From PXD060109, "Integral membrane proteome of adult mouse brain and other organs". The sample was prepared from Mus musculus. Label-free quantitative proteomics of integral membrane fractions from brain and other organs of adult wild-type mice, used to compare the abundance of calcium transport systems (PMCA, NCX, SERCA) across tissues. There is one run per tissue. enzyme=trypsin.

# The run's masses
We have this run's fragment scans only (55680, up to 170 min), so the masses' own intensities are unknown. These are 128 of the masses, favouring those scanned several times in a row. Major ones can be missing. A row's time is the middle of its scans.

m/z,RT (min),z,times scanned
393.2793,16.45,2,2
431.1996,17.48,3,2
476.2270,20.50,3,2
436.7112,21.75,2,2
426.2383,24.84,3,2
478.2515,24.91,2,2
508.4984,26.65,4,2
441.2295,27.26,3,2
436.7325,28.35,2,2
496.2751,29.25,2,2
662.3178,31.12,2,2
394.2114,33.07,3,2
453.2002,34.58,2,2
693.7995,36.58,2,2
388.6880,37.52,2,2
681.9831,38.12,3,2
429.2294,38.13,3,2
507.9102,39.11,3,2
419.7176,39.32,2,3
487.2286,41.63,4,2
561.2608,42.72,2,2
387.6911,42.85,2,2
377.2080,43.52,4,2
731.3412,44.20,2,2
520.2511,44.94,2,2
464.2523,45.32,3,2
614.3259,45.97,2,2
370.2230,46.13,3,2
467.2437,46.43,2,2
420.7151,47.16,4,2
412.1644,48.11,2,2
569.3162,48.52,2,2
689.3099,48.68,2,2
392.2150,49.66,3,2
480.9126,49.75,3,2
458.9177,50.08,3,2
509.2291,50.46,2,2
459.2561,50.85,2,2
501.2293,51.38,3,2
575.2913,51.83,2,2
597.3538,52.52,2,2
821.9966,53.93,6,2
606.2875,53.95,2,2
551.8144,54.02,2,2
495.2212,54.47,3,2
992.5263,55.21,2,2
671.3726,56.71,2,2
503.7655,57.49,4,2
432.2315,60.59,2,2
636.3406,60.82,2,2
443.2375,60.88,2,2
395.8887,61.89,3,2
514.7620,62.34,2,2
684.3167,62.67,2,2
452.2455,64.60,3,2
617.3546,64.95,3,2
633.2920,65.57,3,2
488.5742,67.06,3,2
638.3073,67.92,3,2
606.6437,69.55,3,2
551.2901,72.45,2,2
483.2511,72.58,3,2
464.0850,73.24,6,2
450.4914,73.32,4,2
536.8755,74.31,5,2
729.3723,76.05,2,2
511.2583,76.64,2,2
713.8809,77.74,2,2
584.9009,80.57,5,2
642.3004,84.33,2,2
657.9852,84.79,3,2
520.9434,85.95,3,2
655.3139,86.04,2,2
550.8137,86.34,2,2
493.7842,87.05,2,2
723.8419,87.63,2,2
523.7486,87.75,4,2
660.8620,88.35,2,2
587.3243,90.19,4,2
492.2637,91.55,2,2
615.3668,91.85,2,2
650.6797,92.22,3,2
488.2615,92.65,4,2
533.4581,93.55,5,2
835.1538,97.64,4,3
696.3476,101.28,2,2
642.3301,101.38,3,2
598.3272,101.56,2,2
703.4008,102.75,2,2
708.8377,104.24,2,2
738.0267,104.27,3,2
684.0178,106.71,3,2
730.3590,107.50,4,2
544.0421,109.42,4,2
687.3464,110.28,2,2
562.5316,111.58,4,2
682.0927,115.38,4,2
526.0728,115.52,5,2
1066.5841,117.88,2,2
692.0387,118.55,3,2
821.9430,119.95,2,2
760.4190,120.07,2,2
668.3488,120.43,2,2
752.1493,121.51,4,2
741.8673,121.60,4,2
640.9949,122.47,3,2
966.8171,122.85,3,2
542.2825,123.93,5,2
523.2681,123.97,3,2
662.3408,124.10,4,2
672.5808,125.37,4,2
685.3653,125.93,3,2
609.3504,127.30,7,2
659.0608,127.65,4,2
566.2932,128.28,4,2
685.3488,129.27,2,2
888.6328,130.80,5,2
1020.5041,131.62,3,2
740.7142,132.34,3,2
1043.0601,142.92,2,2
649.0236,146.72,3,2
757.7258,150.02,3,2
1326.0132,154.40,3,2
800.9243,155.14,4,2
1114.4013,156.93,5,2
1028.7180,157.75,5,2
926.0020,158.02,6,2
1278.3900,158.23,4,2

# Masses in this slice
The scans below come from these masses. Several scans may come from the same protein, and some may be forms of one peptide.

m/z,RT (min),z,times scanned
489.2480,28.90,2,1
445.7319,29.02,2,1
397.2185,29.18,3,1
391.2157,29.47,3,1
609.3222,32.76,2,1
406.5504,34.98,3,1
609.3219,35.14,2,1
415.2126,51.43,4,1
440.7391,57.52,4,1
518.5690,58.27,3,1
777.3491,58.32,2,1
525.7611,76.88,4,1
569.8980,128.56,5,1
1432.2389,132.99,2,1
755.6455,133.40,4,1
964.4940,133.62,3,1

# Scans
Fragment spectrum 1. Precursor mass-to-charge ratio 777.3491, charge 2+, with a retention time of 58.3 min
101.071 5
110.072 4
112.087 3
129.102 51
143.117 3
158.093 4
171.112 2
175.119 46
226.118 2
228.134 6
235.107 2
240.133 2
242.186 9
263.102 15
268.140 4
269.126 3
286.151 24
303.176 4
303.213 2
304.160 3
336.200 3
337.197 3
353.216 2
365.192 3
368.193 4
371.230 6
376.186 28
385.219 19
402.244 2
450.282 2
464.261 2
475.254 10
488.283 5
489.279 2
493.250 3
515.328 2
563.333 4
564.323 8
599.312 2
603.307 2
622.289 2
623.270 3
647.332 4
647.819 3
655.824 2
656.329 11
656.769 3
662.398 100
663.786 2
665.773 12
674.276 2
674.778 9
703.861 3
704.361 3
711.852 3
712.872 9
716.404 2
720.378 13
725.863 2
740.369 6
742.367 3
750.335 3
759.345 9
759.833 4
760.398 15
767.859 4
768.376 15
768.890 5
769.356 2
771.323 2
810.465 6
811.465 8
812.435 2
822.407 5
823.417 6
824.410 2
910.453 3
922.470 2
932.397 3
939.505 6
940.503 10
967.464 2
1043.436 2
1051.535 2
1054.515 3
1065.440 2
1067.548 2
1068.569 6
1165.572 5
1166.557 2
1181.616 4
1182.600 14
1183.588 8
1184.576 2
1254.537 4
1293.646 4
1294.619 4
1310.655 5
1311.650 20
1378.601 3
Call: IGGHGAEYGAEALER, carrying an aluminium ion in place of three protons (+23.958 Da) at an undetermined site
Confidence: probable, 90%
From: Hemoglobin subunit alpha (Hba, P01942) (or a close relative)
Annotation: [(110.072, "Imm-H"), (112.087, "Imm-R-17"), (143.117, "a2"), (158.093, "y1-17"), (171.112, "b2"), (175.119, "y1"), (228.134, "b3"), (286.151, "y2-18"), (304.160, "y2"), (337.197, "a4"), (365.192, "b4"), (488.283, "y4"), (493.250, "b6"), (622.289, "b7"), (623.270, "y5-18"), (663.786, "y12(2+)"), (932.397, "y8"), (1043.436, "y9-18")]

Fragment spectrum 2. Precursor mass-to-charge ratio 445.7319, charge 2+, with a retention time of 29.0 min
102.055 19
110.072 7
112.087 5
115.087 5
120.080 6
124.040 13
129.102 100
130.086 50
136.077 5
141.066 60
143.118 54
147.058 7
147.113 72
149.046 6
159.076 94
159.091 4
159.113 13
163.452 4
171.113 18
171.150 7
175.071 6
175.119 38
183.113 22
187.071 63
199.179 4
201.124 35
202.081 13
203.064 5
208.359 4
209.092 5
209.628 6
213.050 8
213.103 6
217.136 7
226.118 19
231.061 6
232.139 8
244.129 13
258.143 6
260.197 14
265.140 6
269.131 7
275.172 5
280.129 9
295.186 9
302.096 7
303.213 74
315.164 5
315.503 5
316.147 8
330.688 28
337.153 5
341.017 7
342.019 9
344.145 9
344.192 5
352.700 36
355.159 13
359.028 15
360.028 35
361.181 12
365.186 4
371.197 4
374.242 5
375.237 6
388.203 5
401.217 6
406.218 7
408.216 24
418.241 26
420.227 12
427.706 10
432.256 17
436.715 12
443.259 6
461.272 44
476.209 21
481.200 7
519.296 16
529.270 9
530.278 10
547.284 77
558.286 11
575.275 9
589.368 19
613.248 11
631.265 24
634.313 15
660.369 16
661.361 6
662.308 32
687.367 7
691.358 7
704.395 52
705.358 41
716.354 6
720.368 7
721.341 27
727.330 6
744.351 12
Call: GEDKSNIK
Confidence: confident, 99%
From: Hemoglobin subunit alpha (Hba, P01942) (or a close relative)
Annotation: [(102.055, "Imm-E"), (129.102, "y1-18"), (130.086, "y1-17"), (147.113, "y1"), (159.076, "a2"), (187.071, "b2"), (260.197, "y2"), (295.186, "y5(2+)"), (302.096, "b3"), (315.164, "internal-SNI"), (352.700, "y6(2+)"), (374.242, "y3"), (408.216, "y7-18(2+)"), (443.259, "y4-18"), (461.272, "y4"), (589.368, "y5"), (631.265, "b6"), (687.367, "y6-17"), (704.395, "y6"), (716.354, "a7"), (727.330, "b7-17"), (744.351, "b7")]

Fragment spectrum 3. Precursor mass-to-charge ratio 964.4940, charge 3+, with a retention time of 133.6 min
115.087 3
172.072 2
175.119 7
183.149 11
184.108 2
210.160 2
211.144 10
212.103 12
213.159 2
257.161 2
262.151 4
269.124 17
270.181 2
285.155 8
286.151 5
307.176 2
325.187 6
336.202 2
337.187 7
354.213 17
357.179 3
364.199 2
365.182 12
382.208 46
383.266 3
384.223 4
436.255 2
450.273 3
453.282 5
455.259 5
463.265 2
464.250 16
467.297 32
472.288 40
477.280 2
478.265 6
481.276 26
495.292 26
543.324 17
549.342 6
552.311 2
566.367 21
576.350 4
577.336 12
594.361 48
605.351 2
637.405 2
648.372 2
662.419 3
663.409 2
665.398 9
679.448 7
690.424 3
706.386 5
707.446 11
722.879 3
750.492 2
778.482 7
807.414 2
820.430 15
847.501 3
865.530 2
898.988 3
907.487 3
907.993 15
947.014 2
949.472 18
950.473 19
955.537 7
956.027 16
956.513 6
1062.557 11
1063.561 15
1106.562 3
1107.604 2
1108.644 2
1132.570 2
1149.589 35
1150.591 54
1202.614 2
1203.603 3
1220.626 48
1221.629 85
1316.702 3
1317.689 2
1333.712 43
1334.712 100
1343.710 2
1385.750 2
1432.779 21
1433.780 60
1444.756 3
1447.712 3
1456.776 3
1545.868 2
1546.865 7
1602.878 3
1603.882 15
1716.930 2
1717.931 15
Call: unknown

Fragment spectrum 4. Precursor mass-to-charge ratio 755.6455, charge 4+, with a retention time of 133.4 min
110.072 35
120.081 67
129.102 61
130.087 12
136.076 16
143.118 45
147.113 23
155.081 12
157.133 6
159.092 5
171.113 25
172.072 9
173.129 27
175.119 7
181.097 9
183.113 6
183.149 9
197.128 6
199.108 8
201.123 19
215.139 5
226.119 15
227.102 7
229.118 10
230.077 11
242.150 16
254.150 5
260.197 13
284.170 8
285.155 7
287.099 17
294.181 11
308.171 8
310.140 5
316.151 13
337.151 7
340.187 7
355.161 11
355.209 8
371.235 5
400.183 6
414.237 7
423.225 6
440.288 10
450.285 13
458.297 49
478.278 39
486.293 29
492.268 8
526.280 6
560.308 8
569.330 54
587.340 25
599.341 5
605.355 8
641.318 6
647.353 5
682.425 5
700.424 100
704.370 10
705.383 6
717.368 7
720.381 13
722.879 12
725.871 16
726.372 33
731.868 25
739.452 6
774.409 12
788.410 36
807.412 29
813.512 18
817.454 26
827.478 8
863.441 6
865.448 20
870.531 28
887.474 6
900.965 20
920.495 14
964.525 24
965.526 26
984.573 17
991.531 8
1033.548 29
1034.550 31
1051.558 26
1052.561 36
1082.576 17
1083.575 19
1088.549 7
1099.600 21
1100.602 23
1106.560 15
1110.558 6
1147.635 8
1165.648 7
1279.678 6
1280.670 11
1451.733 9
Call: KVADALANAAGHLDDLPGALS[+27.9949]ALSDLHAHK
Confidence: probable, 90%
From: a variant or close relative of Hemoglobin subunit alpha (Hba, P01942)
Annotation: [(110.072, "Imm-H"), (129.102, "y1-18"), (130.087, "y1-17"), (147.113, "y1"), (199.108, "b4-17(2+)"), (226.119, "internal-PGA"), (242.150, "internal-GAL"), (284.170, "y2"), (308.171, "internal-GHL"), (316.151, "internal-LSD"), (355.209, "y3"), (414.237, "b4"), (492.268, "y4"), (605.355, "y5"), (720.381, "y6"), (722.879, "y14(2+)"), (731.868, "b15(2+)"), (788.410, "b16(2+)"), (807.412, "y7"), (865.448, "b18(2+)"), (900.965, "b19(2+)"), (920.495, "y8"), (964.525, "b11-18"), (965.526, "b11-18 M+1"), (991.531, "y9"), (1088.549, "y10-18"), (1106.560, "y10"), (1110.558, "y22-17(2+)")]

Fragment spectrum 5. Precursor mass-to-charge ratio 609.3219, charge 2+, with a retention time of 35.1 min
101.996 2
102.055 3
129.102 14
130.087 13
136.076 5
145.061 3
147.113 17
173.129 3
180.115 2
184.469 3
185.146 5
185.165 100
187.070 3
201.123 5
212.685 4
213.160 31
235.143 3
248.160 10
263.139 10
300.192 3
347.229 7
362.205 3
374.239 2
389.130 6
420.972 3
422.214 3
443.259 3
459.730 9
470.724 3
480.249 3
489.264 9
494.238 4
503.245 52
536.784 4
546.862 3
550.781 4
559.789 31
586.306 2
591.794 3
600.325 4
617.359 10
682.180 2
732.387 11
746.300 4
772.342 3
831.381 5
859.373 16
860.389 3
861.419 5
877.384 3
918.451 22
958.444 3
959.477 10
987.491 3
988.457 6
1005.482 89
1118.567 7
Against scan 2, the neutral mass is about 327.18 Da heavier. The peaks in common include that scan's y1 and y3. Moved by the same mass: that scan's b6 to 958.444 (b9 here).
Call: VLSGEDKS[+27.9949]NIK
Confidence: probable, 90%
From: Hemoglobin subunit alpha (Hba, P01942) (or a close relative)
Annotation: [(102.055, "Imm-E"), (129.102, "y1-18"), (130.087, "y1-17"), (145.061, "internal-SG"), (147.113, "y1"), (173.129, "internal-LS-28"), (185.165, "a2"), (187.070, "internal-GE"), (201.123, "internal-LS"), (213.160, "b2"), (300.192, "b3"), (374.239, "y3"), (389.130, "internal-SGED"), (422.214, "y7-18(2+)"), (459.730, "y8(2+)"), (470.724, "b9-18(2+)"), (489.264, "y4"), (494.238, "y9-18(2+)"), (503.245, "y9(2+)"), (550.781, "y10-18(2+)"), (559.789, "y10(2+)"), (617.359, "y5"), (732.387, "y6"), (918.451, "y8"), (958.444, "b9"), (988.457, "y9-17"), (1005.482, "y9"), (1118.567, "y10")]

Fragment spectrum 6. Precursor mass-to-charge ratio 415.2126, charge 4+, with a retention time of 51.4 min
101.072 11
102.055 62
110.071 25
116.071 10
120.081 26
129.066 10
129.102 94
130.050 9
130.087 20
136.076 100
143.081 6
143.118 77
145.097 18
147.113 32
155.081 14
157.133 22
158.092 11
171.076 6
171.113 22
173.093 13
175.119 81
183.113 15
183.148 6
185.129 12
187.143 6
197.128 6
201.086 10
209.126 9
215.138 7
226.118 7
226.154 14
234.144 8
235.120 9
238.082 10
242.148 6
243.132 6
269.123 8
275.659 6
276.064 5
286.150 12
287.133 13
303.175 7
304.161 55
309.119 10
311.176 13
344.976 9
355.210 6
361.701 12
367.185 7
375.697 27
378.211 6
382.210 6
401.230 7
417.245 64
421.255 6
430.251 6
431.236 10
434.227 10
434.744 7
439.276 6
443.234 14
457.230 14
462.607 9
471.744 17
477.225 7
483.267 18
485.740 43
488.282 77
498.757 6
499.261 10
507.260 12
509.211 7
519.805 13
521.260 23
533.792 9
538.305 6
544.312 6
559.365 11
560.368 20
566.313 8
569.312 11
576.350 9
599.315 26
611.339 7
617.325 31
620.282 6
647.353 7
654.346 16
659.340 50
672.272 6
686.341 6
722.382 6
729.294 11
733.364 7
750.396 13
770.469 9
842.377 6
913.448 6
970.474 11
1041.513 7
Compared with scan 1, the neutral mass is about 104.14 Da heavier. Shared peaks include that scan's y1, y2 and y4.
Call: KIGGHGAEYGAEALER
Confidence: confident, 99%
From: Hemoglobin subunit alpha (Hba, P01942) (or a close relative)
Annotation: [(101.072, "internal-GA-28"), (102.055, "Imm-E"), (110.071, "Imm-H"), (129.066, "internal-GA"), (136.076, "Imm-Y"), (143.118, "internal-IG-28"), (157.133, "internal-AL-28"), (158.092, "y1-17"), (171.113, "internal-IG"), (173.093, "internal-AE-28"), (175.119, "y1"), (185.129, "internal-AL"), (201.086, "internal-AE"), (209.126, "y3(2+)"), (215.138, "internal-LE-28"), (243.132, "internal-LE"), (275.659, "b6(2+)"), (286.150, "y2-18"), (287.133, "y2-17"), (304.161, "y2"), (311.176, "b7(2+)"), (367.185, "b8-17(2+)"), (375.697, "b8(2+)"), (417.245, "y3"), (457.230, "b9(2+)"), (477.225, "b10-17(2+)"), (485.740, "b10(2+)"), (488.282, "y4"), (521.260, "b11(2+)"), (599.315, "y5-18"), (617.325, "y5"), (733.364, "b8-17"), (913.448, "b9"), (970.474, "b10"), (1041.513, "b11")]

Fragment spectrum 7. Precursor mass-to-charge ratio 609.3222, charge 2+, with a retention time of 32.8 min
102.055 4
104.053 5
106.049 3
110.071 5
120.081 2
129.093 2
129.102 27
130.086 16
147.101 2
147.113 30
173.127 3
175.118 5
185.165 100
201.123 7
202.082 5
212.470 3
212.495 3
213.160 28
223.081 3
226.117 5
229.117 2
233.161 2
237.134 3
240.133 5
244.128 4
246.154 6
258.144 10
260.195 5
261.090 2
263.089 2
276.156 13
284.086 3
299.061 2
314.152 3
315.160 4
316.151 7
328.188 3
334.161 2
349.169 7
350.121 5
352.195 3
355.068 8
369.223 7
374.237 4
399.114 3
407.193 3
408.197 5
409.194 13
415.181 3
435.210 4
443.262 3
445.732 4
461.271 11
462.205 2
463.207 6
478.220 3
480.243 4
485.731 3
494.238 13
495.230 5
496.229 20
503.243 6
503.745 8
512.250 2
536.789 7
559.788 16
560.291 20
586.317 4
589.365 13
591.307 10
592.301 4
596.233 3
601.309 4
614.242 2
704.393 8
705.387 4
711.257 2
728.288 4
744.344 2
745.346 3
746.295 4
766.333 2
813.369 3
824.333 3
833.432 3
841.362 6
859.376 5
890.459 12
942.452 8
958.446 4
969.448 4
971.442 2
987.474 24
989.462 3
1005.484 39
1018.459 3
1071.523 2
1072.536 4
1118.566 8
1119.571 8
The same precursor as scan 5, but 2 min earlier. A modification may sit on another residue here, which would move the fragments between the two sites. The peaks in common include scan 5's b2, b9, y1, y3, y9, y9(2+), y10 and y10(2+).
Call: VLS[+27.9949]GEDKSNIK
Confidence: probable, 90%
From: Hemoglobin subunit alpha (Hba, P01942) (or a close relative)
Annotation: [(102.055, "Imm-E"), (129.102, "y1-18"), (130.086, "y1-17"), (147.113, "y1"), (185.165, "a2"), (201.123, "internal-LS[+27.9949]-28"), (202.082, "internal-SN"), (213.160, "b2"), (229.117, "internal-LS[+27.9949]"), (244.128, "internal-DK"), (260.195, "y2"), (328.188, "b3"), (374.237, "y3"), (415.181, "internal-LS[+27.9949]GE"), (443.262, "y4-18"), (445.732, "y8(2+)"), (461.271, "y4"), (494.238, "y9-18(2+)"), (503.243, "y9(2+)"), (559.788, "y10(2+)"), (560.291, "y10(2+) M+1"), (589.365, "y5"), (704.393, "y6"), (833.432, "y7"), (890.459, "y8"), (958.446, "b9"), (987.474, "y9-18"), (1005.484, "y9"), (1071.523, "b10"), (1118.566, "y10"), (1119.571, "y10 M+1")]

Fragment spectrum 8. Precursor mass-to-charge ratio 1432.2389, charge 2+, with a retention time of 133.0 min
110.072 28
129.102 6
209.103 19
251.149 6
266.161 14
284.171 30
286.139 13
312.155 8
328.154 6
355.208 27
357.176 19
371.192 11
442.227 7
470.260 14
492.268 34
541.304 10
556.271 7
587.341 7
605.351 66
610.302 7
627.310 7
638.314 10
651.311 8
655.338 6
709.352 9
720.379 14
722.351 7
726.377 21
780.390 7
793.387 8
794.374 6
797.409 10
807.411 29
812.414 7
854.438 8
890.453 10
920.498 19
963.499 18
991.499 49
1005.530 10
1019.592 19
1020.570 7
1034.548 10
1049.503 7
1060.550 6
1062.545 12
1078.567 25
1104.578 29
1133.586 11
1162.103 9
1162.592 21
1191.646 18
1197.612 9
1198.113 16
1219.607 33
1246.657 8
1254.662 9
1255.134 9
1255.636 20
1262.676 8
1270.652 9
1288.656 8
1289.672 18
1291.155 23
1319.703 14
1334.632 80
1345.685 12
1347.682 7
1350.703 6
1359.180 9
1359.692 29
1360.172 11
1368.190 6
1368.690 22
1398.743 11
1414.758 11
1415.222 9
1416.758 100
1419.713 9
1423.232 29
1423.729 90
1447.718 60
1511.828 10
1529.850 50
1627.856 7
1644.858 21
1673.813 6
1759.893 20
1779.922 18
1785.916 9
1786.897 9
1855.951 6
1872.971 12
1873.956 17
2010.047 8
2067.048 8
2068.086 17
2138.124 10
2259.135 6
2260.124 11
Compared with scan 4, this peptide measures about 156.09 Da lighter. Recurring here: scan 4's y2, y3, y4, y5, y6, y7 and y8.
Call: VADALANAAGHLDDLPGALSALSDLHAHK
Confidence: confident, 99%
From: a variant or close relative of Hemoglobin subunit alpha (Hba, P01942)
Annotation: [(110.072, "Imm-H"), (129.102, "y1-18"), (209.103, "internal-HA"), (251.149, "internal-HL"), (266.161, "y2-18"), (284.171, "y2"), (286.139, "b3"), (355.208, "y3"), (357.176, "b4"), (371.192, "internal-ADAL"), (470.260, "b5"), (492.268, "y4"), (541.304, "b6"), (605.351, "y5"), (638.314, "b7-17"), (655.338, "b7"), (709.352, "b8-17"), (720.379, "y6"), (726.377, "b8"), (780.390, "b9-17"), (797.409, "b9"), (807.411, "y7"), (854.438, "b10"), (920.498, "y8"), (963.499, "b21-18(2+)"), (991.499, "b11"), (1005.530, "y19(2+)"), (1060.550, "y10-18"), (1078.567, "y10"), (1104.578, "b12"), (1162.103, "y23(2+)"), (1191.646, "y11"), (1197.612, "y24(2+)"), (1198.113, "y24(2+) M+1"), (1219.607, "b13"), (1255.134, "b26(2+)"), (1255.636, "b26(2+) M+1"), (1262.676, "y12"), (1289.672, "y26(2+)"), (1319.703, "y13"), (1334.632, "b14"), (1359.180, "b28(2+)"), (1398.743, "y14-18"), (1416.758, "y14"), (1419.713, "a15"), (1423.232, "prec-18(2+)"), (1423.729, "prec-17(2+)"), (1447.718, "b15"), (1511.828, "y15-18"), (1529.850, "y15"), (1627.856, "y16-17"), (1644.858, "y16"), (1759.893, "y17"), (1785.916, "b19"), (2010.047, "y19"), (2067.048, "y20"), (2138.124, "y21"), (2259.135, "b24"), (2260.124, "b24 M+1")]

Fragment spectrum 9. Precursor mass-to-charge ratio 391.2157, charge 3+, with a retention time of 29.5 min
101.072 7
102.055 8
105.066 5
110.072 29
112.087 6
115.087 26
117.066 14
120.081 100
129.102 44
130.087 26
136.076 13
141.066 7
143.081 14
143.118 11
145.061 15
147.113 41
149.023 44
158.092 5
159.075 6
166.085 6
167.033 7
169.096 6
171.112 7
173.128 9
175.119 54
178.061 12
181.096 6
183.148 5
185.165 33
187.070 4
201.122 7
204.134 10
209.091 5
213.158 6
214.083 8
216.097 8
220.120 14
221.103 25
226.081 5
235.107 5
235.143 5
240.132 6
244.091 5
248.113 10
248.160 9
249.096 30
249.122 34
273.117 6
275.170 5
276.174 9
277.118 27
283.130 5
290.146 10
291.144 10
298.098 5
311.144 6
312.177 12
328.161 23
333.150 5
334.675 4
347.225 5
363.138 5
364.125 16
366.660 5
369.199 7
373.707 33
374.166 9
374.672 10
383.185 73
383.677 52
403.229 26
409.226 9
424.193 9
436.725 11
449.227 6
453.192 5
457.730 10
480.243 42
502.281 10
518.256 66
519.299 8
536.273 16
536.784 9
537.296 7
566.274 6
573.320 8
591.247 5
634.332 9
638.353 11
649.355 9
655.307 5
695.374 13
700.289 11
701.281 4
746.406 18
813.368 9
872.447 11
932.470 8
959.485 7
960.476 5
Call: VLSGED[-18.0106]KSNIK
Confidence: unlikely, 20%
Other candidates: VLSGEDKS[-18.0106]NIK - unlikely, 10%; VLSGE[-18.0106]DKSNIK - unlikely, 5%; something unlisted - likely, 65%
Localization is not certain.
From: Hemoglobin subunit alpha (Hba, P01942) (or a close relative), if the peptide is right
Annotation for the first candidate: [(102.055, "Imm-E"), (129.102, "y1-18"), (130.087, "y1-17"), (147.113, "y1"), (185.165, "a2"), (213.158, "b2"), (436.725, "y8(2+)"), (480.243, "y9(2+)"), (536.784, "y10(2+)"), (872.447, "y8"), (959.485, "y9")]

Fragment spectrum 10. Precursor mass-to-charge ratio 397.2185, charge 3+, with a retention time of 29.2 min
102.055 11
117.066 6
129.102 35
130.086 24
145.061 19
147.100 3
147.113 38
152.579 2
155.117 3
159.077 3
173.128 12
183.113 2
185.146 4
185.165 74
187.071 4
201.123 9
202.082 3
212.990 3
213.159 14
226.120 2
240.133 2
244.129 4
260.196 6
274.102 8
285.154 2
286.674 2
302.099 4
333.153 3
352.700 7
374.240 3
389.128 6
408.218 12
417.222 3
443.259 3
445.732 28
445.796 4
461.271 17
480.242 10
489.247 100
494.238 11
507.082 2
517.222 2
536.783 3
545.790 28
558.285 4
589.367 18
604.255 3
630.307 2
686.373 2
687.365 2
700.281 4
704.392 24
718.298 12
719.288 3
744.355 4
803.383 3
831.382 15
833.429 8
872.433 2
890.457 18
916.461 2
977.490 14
Relative to scan 5, this peptide measures about 28.00 Da lighter. The peaks in common include scan 5's b2, y1 and y3. Shifted by that mass, divided by the ion's charge: that scan's y4 to 461.271, y5 to 589.367, y6 to 704.392, y8 to 890.457, y8(2+) to 445.732.
Call: VLSGEDKSNIK
Confidence: confident, 99%
From: Hemoglobin subunit alpha (Hba, P01942) (or a close relative)
Annotation: [(102.055, "Imm-E"), (117.066, "internal-SG-28"), (129.102, "y1-18"), (130.086, "y1-17"), (145.061, "internal-SG"), (147.113, "y1"), (159.077, "internal-GE-28"), (173.128, "internal-LS-28"), (183.113, "internal-LS-18"), (185.165, "a2"), (187.071, "internal-GE"), (201.123, "internal-LS"), (202.082, "internal-SN"), (213.159, "b2"), (244.129, "internal-DK"), (260.196, "y2"), (274.102, "internal-SGE"), (286.674, "y5-17(2+)"), (302.099, "internal-GED"), (352.700, "y6(2+)"), (374.240, "y3"), (389.128, "internal-SGED"), (408.218, "y7-18(2+)"), (417.222, "y7(2+)"), (443.259, "y4-18"), (445.732, "y8(2+)"), (461.271, "y4"), (480.242, "y9-18(2+)"), (489.247, "y9(2+)"), (536.783, "y10-18(2+)"), (545.790, "y10(2+)"), (589.367, "y5"), (687.365, "y6-17"), (704.392, "y6"), (833.429, "y7"), (890.457, "y8"), (977.490, "y9")]

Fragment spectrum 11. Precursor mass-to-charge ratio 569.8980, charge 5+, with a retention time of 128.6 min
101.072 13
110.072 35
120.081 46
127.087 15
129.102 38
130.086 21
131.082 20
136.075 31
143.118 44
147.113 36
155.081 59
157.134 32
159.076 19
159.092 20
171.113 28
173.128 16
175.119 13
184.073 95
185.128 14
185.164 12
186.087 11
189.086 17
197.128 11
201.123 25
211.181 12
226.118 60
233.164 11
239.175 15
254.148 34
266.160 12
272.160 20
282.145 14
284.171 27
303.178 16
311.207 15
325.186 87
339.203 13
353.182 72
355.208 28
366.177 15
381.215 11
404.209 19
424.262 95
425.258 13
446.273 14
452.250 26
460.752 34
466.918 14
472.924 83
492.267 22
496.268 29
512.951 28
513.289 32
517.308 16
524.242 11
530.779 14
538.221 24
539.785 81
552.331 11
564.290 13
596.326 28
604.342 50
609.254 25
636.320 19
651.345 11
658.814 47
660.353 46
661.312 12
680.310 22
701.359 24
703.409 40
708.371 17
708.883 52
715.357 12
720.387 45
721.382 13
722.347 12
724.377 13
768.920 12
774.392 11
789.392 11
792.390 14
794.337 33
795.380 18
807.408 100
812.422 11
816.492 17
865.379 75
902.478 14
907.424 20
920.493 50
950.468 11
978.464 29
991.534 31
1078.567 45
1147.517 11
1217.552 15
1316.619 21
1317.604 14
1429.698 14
Compared with scan 8, the neutral mass is about 18.01 Da lighter. The peaks in common include scan 8's y2, y3, y4, y6, y7, y8 and y10. Shifted by that mass: that scan's b5 to 452.250, b8 to 708.371, b14 to 1316.619, b15 to 1429.698.
Call: VAD[-18.0106]ALANAAGHLDDLPGALSALSDLHAHK
Confidence: likely, 70%
Other candidates: VADALANAAGHLD[-18.0106]DLPGALSALSDLHAHK - unlikely, 5%; VADALANAAGHLDD[-18.0106]LPGALSALSDLHAHK - unlikely, 5%; something unlisted - unlikely, 20%
Localization is not certain.
From: a variant or close relative of Hemoglobin subunit alpha (Hba, P01942)
Annotation for the first candidate: [(110.072, "Imm-H"), (129.102, "y1-18"), (130.086, "y1-17"), (143.118, "a2"), (147.113, "y1"), (171.113, "b2"), (226.118, "internal-PGA"), (254.148, "internal-ALS-18"), (266.160, "y2-18"), (272.160, "internal-ALS"), (282.145, "internal-D[-18.0106]AL"), (284.171, "y2"), (303.178, "y5(2+)"), (339.203, "internal-LPGA"), (353.182, "internal-AD[-18.0106]AL"), (355.208, "y3"), (366.177, "internal-HLD"), (404.209, "y7(2+)"), (452.250, "b5"), (460.752, "y8(2+)"), (472.924, "y14(3+)"), (492.267, "y4"), (496.268, "y9(2+)"), (530.779, "y10-18(2+)"), (539.785, "y10(2+)"), (596.326, "y11(2+)"), (651.345, "y13-18(2+)"), (658.814, "b14(2+)"), (660.353, "y13(2+)"), (708.371, "b8"), (708.883, "y14(2+)"), (715.357, "b15(2+)"), (720.387, "y6"), (789.392, "y7-18"), (792.390, "b17(2+)"), (807.408, "y7"), (902.478, "y8-18"), (920.493, "y8"), (991.534, "y9"), (1078.567, "y10"), (1316.619, "b14"), (1429.698, "b15")]

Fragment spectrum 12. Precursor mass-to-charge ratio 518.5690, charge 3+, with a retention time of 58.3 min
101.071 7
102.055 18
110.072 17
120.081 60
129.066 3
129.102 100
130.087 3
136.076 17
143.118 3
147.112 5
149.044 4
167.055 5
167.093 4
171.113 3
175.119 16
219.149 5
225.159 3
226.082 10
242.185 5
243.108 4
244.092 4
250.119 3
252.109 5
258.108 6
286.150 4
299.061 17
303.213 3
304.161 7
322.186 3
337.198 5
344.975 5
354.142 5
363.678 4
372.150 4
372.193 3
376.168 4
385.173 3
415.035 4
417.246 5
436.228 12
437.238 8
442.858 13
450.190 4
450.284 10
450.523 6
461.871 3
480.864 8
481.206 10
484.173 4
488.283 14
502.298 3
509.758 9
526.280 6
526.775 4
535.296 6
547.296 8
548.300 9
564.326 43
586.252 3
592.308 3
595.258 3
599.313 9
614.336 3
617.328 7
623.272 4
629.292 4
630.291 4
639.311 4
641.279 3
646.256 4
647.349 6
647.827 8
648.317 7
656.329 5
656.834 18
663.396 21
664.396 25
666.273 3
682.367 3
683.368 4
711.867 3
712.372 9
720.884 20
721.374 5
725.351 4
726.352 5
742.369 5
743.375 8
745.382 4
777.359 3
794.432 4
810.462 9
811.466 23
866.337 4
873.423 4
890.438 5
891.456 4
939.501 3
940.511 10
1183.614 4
Call: IGGHGAEYGAEALER plus an aluminium ion in place of three protons (+23.958 Da), site not determined
Confidence: possible, 40%
Other candidates: something unlisted - possible, 60%
From: Hemoglobin subunit alpha (Hba, P01942) (or a close relative), if the peptide is right
Annotation: [(102.055, "Imm-E"), (110.072, "Imm-H"), (136.076, "Imm-Y"), (143.118, "a2"), (171.113, "b2"), (175.119, "y1"), (286.150, "y2-18"), (304.161, "y2"), (417.246, "y3"), (442.858, "y12(3+)"), (461.871, "y13(3+)"), (488.283, "y4"), (586.252, "y11-18(2+)"), (595.258, "y11(2+)"), (599.313, "y5-18"), (617.328, "y5"), (646.256, "b7"), (745.382, "y7"), (866.337, "b9"), (890.438, "y8-18")]

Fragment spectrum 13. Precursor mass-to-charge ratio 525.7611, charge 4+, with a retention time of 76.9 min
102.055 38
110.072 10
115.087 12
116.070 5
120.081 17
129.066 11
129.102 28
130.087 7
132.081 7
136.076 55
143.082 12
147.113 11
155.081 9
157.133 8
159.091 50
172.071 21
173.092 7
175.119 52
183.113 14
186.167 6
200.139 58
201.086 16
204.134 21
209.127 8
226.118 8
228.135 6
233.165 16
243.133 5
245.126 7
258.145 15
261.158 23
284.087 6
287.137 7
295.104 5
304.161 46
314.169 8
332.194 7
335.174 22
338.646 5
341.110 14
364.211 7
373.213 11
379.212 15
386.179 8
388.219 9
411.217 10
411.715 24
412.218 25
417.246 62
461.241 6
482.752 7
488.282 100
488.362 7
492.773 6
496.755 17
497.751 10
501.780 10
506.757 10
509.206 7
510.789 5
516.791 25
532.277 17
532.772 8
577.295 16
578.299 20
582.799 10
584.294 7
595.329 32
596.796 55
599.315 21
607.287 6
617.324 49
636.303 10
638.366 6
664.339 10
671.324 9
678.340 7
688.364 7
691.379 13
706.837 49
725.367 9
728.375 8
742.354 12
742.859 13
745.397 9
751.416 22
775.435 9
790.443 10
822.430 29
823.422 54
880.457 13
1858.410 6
Call: AAWGK[+57.0215]IGGHGAEYGAEALER
Confidence: unlikely, 35%
Other candidates: AAWGKIGGH[+57.0215]GAEYGAEALER - unlikely, 25%; [+57.0215]-AAWGKIGGHGAEYGAEALER - unlikely, 10%; something unlisted - unlikely, 30%
Localization is not certain.
From: Hemoglobin subunit alpha (Hba, P01942) (or a close relative), if the peptide is right
Annotation for the first candidate: [(102.055, "Imm-E"), (110.072, "Imm-H"), (115.087, "a2"), (129.066, "internal-GA"), (136.076, "Imm-Y"), (143.082, "b2"), (159.091, "Imm-W"), (173.092, "internal-AE-28"), (175.119, "y1"), (201.086, "internal-AE"), (209.127, "y3(2+)"), (228.135, "internal-IGG"), (243.133, "internal-LE"), (287.137, "y2-17"), (304.161, "y2"), (314.169, "internal-EAL"), (386.179, "b4"), (417.246, "y3"), (488.282, "y4"), (496.755, "b10(2+)"), (532.277, "b11(2+)"), (596.796, "b12(2+)"), (599.315, "y5-18"), (617.324, "y5"), (688.364, "y6"), (706.837, "b14(2+)"), (742.354, "b15(2+)"), (742.859, "b15(2+) M+1")]

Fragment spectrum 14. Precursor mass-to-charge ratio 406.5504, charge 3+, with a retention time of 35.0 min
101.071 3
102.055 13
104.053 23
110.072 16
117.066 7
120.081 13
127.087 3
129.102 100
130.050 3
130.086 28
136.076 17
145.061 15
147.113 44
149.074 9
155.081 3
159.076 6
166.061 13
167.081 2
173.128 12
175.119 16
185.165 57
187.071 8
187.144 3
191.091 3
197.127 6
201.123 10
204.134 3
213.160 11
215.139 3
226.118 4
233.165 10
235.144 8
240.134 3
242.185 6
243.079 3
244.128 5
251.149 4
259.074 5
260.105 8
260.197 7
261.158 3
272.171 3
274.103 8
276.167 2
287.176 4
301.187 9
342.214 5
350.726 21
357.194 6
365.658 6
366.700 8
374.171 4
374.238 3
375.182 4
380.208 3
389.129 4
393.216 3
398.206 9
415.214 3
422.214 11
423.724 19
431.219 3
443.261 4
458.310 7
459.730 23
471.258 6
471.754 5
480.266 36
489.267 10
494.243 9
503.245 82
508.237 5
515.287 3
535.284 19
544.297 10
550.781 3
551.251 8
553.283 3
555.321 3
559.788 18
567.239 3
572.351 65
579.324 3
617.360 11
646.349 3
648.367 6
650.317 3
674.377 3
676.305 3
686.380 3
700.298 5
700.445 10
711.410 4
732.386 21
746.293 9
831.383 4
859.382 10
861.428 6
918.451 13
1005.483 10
Same neutral mass as scan 5, at another charge and at about the same time. Recurring here: scan 5's y4, y5, y6, y8, y8(2+), y9, y9(2+) and y10(2+).
Call: VLSGEDKS[+27.9949]NIK
Confidence: probable, 90%
From: Hemoglobin subunit alpha (Hba, P01942) (or a close relative)
Annotation: [(102.055, "Imm-E"), (129.102, "y1-18"), (130.086, "y1-17"), (147.113, "y1"), (185.165, "a2"), (213.160, "b2"), (242.185, "y2-18"), (260.197, "y2"), (274.103, "internal-SGE"), (366.700, "y6(2+)"), (374.238, "y3"), (389.129, "internal-SGED"), (422.214, "y7-18(2+)"), (431.219, "y7(2+)"), (459.730, "y8(2+)"), (471.258, "y4-18"), (489.267, "y4"), (494.243, "y9-18(2+)"), (503.245, "y9(2+)"), (550.781, "y10-18(2+)"), (559.788, "y10(2+)"), (617.360, "y5"), (732.386, "y6"), (861.428, "y7"), (918.451, "y8"), (1005.483, "y9")]

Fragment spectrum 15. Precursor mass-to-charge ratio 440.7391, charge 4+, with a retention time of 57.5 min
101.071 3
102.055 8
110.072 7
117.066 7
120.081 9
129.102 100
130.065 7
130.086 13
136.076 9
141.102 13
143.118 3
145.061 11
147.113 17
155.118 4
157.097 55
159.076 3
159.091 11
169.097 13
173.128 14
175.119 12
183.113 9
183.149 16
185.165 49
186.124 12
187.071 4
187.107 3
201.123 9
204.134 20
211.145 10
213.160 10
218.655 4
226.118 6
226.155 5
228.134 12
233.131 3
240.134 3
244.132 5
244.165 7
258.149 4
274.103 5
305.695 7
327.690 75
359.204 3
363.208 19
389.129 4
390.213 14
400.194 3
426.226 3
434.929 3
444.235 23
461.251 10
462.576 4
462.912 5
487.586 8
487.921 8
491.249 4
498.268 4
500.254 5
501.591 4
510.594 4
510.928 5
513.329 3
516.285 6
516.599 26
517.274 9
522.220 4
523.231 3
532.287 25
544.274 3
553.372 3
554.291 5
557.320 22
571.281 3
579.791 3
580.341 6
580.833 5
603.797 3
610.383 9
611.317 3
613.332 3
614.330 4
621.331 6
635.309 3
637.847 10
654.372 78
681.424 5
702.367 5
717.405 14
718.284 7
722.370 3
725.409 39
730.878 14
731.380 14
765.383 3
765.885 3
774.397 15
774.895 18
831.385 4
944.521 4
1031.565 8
Against scan 10, this peptide measures about 570.29 Da heavier. The peaks in common include scan 10's b2 and y1. Moved by the same mass, divided by the ion's charge: scan 10's y3 to 944.521 (y8 here), y4 to 1031.565 (y9 here), y6(2+) to 637.847 (y11(2+) here), y7(2+) to 702.367 (y12(2+) here), y8(2+) to 730.878 (y13(2+) here).
Call: VLSGEDKSNIK[+57.0215]AAWGK
Confidence: probable, 90%
From: Hemoglobin subunit alpha (Hba, P01942) (or a close relative)
Annotation: [(102.055, "Imm-E"), (129.102, "y1-18"), (130.086, "y1-17"), (147.113, "y1"), (159.091, "Imm-W"), (185.165, "a2"), (186.124, "y2-18"), (187.107, "y2-17"), (204.134, "y2"), (213.160, "b2"), (274.103, "internal-SGE"), (359.204, "y6(2+)"), (389.129, "internal-SGED"), (390.213, "y3"), (400.194, "b8-17(2+)"), (461.251, "y4"), (487.586, "y13(3+)"), (487.921, "y13(3+) M+1"), (516.285, "y9(2+)"), (516.599, "y14(3+)"), (532.287, "y5"), (554.291, "y15(3+)"), (637.847, "y11(2+)"), (702.367, "y12(2+)"), (717.405, "y6"), (722.370, "y13-17(2+)"), (730.878, "y13(2+)"), (731.380, "y13(2+) M+1"), (765.383, "y14-18(2+)"), (765.885, "y14-17(2+)"), (774.397, "y14(2+)"), (774.895, "y14(2+) M+1"), (944.521, "y8"), (1031.565, "y9")]

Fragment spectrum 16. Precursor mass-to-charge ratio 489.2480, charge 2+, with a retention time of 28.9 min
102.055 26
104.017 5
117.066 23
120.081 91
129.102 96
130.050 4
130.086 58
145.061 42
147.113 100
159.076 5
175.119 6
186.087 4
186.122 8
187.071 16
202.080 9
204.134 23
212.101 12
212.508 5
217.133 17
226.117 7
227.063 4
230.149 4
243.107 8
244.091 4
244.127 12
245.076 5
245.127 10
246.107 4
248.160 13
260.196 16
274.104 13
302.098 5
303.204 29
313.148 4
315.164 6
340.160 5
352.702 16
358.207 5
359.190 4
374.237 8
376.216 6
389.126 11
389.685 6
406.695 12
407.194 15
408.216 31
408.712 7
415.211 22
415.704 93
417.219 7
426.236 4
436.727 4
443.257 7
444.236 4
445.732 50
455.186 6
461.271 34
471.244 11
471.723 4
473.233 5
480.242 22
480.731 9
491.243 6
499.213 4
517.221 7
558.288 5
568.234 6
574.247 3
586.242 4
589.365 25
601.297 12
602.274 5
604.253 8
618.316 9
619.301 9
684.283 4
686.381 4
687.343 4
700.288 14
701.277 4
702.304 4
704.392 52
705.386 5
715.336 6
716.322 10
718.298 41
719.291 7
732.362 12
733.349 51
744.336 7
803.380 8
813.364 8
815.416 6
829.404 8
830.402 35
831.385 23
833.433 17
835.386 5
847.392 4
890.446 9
Compared with scan 2, this peptide measures about 87.03 Da heavier. The peaks in common include scan 2's y1, y2, y3, y4, y5, y6 and y6(2+). Moved by the same mass: scan 2's b2 to 274.104 (b3 here), b3 to 389.126 (b4 here), b6 to 718.298 (b7 here), b7 to 831.385 (b8 here).
Call: SGEDKSNIK
Confidence: confident, 99%
From: Hemoglobin subunit alpha (Hba, P01942) (or a close relative)
Annotation: [(102.055, "Imm-E"), (117.066, "a2"), (129.102, "y1-18"), (130.086, "y1-17"), (145.061, "b2"), (147.113, "y1"), (159.076, "internal-GE-28"), (187.071, "internal-GE"), (202.080, "internal-SN"), (244.127, "internal-DK"), (245.076, "internal-ED"), (246.107, "a3"), (260.196, "y2"), (274.104, "b3"), (302.098, "internal-GED"), (315.164, "internal-SNI"), (352.702, "y6(2+)"), (374.237, "y3"), (389.126, "b4"), (407.194, "b8-18(2+)"), (408.216, "y7-18(2+)"), (408.712, "y7-17(2+)"), (417.219, "y7(2+)"), (436.727, "y8-18(2+)"), (443.257, "y4-18"), (445.732, "y8(2+)"), (461.271, "y4"), (480.242, "prec-18(2+)"), (480.731, "prec-17(2+)"), (499.213, "b5-18"), (517.221, "b5"), (586.242, "b6-18"), (589.365, "y5"), (604.253, "b6"), (686.381, "y6-18"), (700.288, "b7-18"), (701.277, "b7-17"), (704.392, "y6"), (718.298, "b7"), (813.364, "b8-18"), (815.416, "y7-18"), (831.385, "b8"), (833.433, "y7"), (890.446, "y8")]

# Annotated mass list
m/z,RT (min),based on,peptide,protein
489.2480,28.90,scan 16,SGEDKSNIK,Hba (or a close relative)
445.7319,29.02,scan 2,GEDKSNIK,Hba (or a close relative)
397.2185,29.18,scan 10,VLSGEDKSNIK,Hba (or a close relative)
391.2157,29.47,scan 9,VLSGED[-18.0106]KSNIK (only a guess),"Hba (or a close relative), if the peptide is right"
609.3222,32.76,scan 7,VLS[+27.9949]GEDKSNIK,Hba (or a close relative)
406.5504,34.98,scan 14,VLSGEDKS[+27.9949]NIK,Hba (or a close relative)
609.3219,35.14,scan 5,VLSGEDKS[+27.9949]NIK,Hba (or a close relative)
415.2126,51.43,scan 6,KIGGHGAEYGAEALER,Hba (or a close relative)
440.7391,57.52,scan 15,VLSGEDKSNIK[+57.0215]AAWGK,Hba (or a close relative)
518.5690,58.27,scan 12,"IGGHGAEYGAEALER and an aluminium ion in place of three protons (+23.958 Da), position not fixed by the fragments (only a guess)","Hba (or a close relative), if the peptide is right"
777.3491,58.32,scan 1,"IGGHGAEYGAEALER plus an aluminium ion in place of three protons (+23.958 Da), site not determined",Hba (or a close relative)
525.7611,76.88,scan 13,AAWGK[+57.0215]IGGHGAEYGAEALER (only a guess),"Hba (or a close relative), if the peptide is right"
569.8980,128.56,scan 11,VAD[-18.0106]ALANAAGHLDDLPGALSALSDLHAHK (site uncertain),a variant or close relative of Hba
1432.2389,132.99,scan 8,VADALANAAGHLDDLPGALSALSDLHAHK,a variant or close relative of Hba
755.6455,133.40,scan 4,KVADALANAAGHLDDLPGALS[+27.9949]ALSDLHAHK,a variant or close relative of Hba
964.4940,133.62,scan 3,unassigned,-

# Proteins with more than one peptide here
- Scans 1, 2, 4, 5, 6, 7, 8, 10, 11, 14, 15 and 16: 8 peptides of Hemoglobin subunit alpha (Hba, P01942) or of its close relatives. Scans 9, 12 and 13 may belong here too.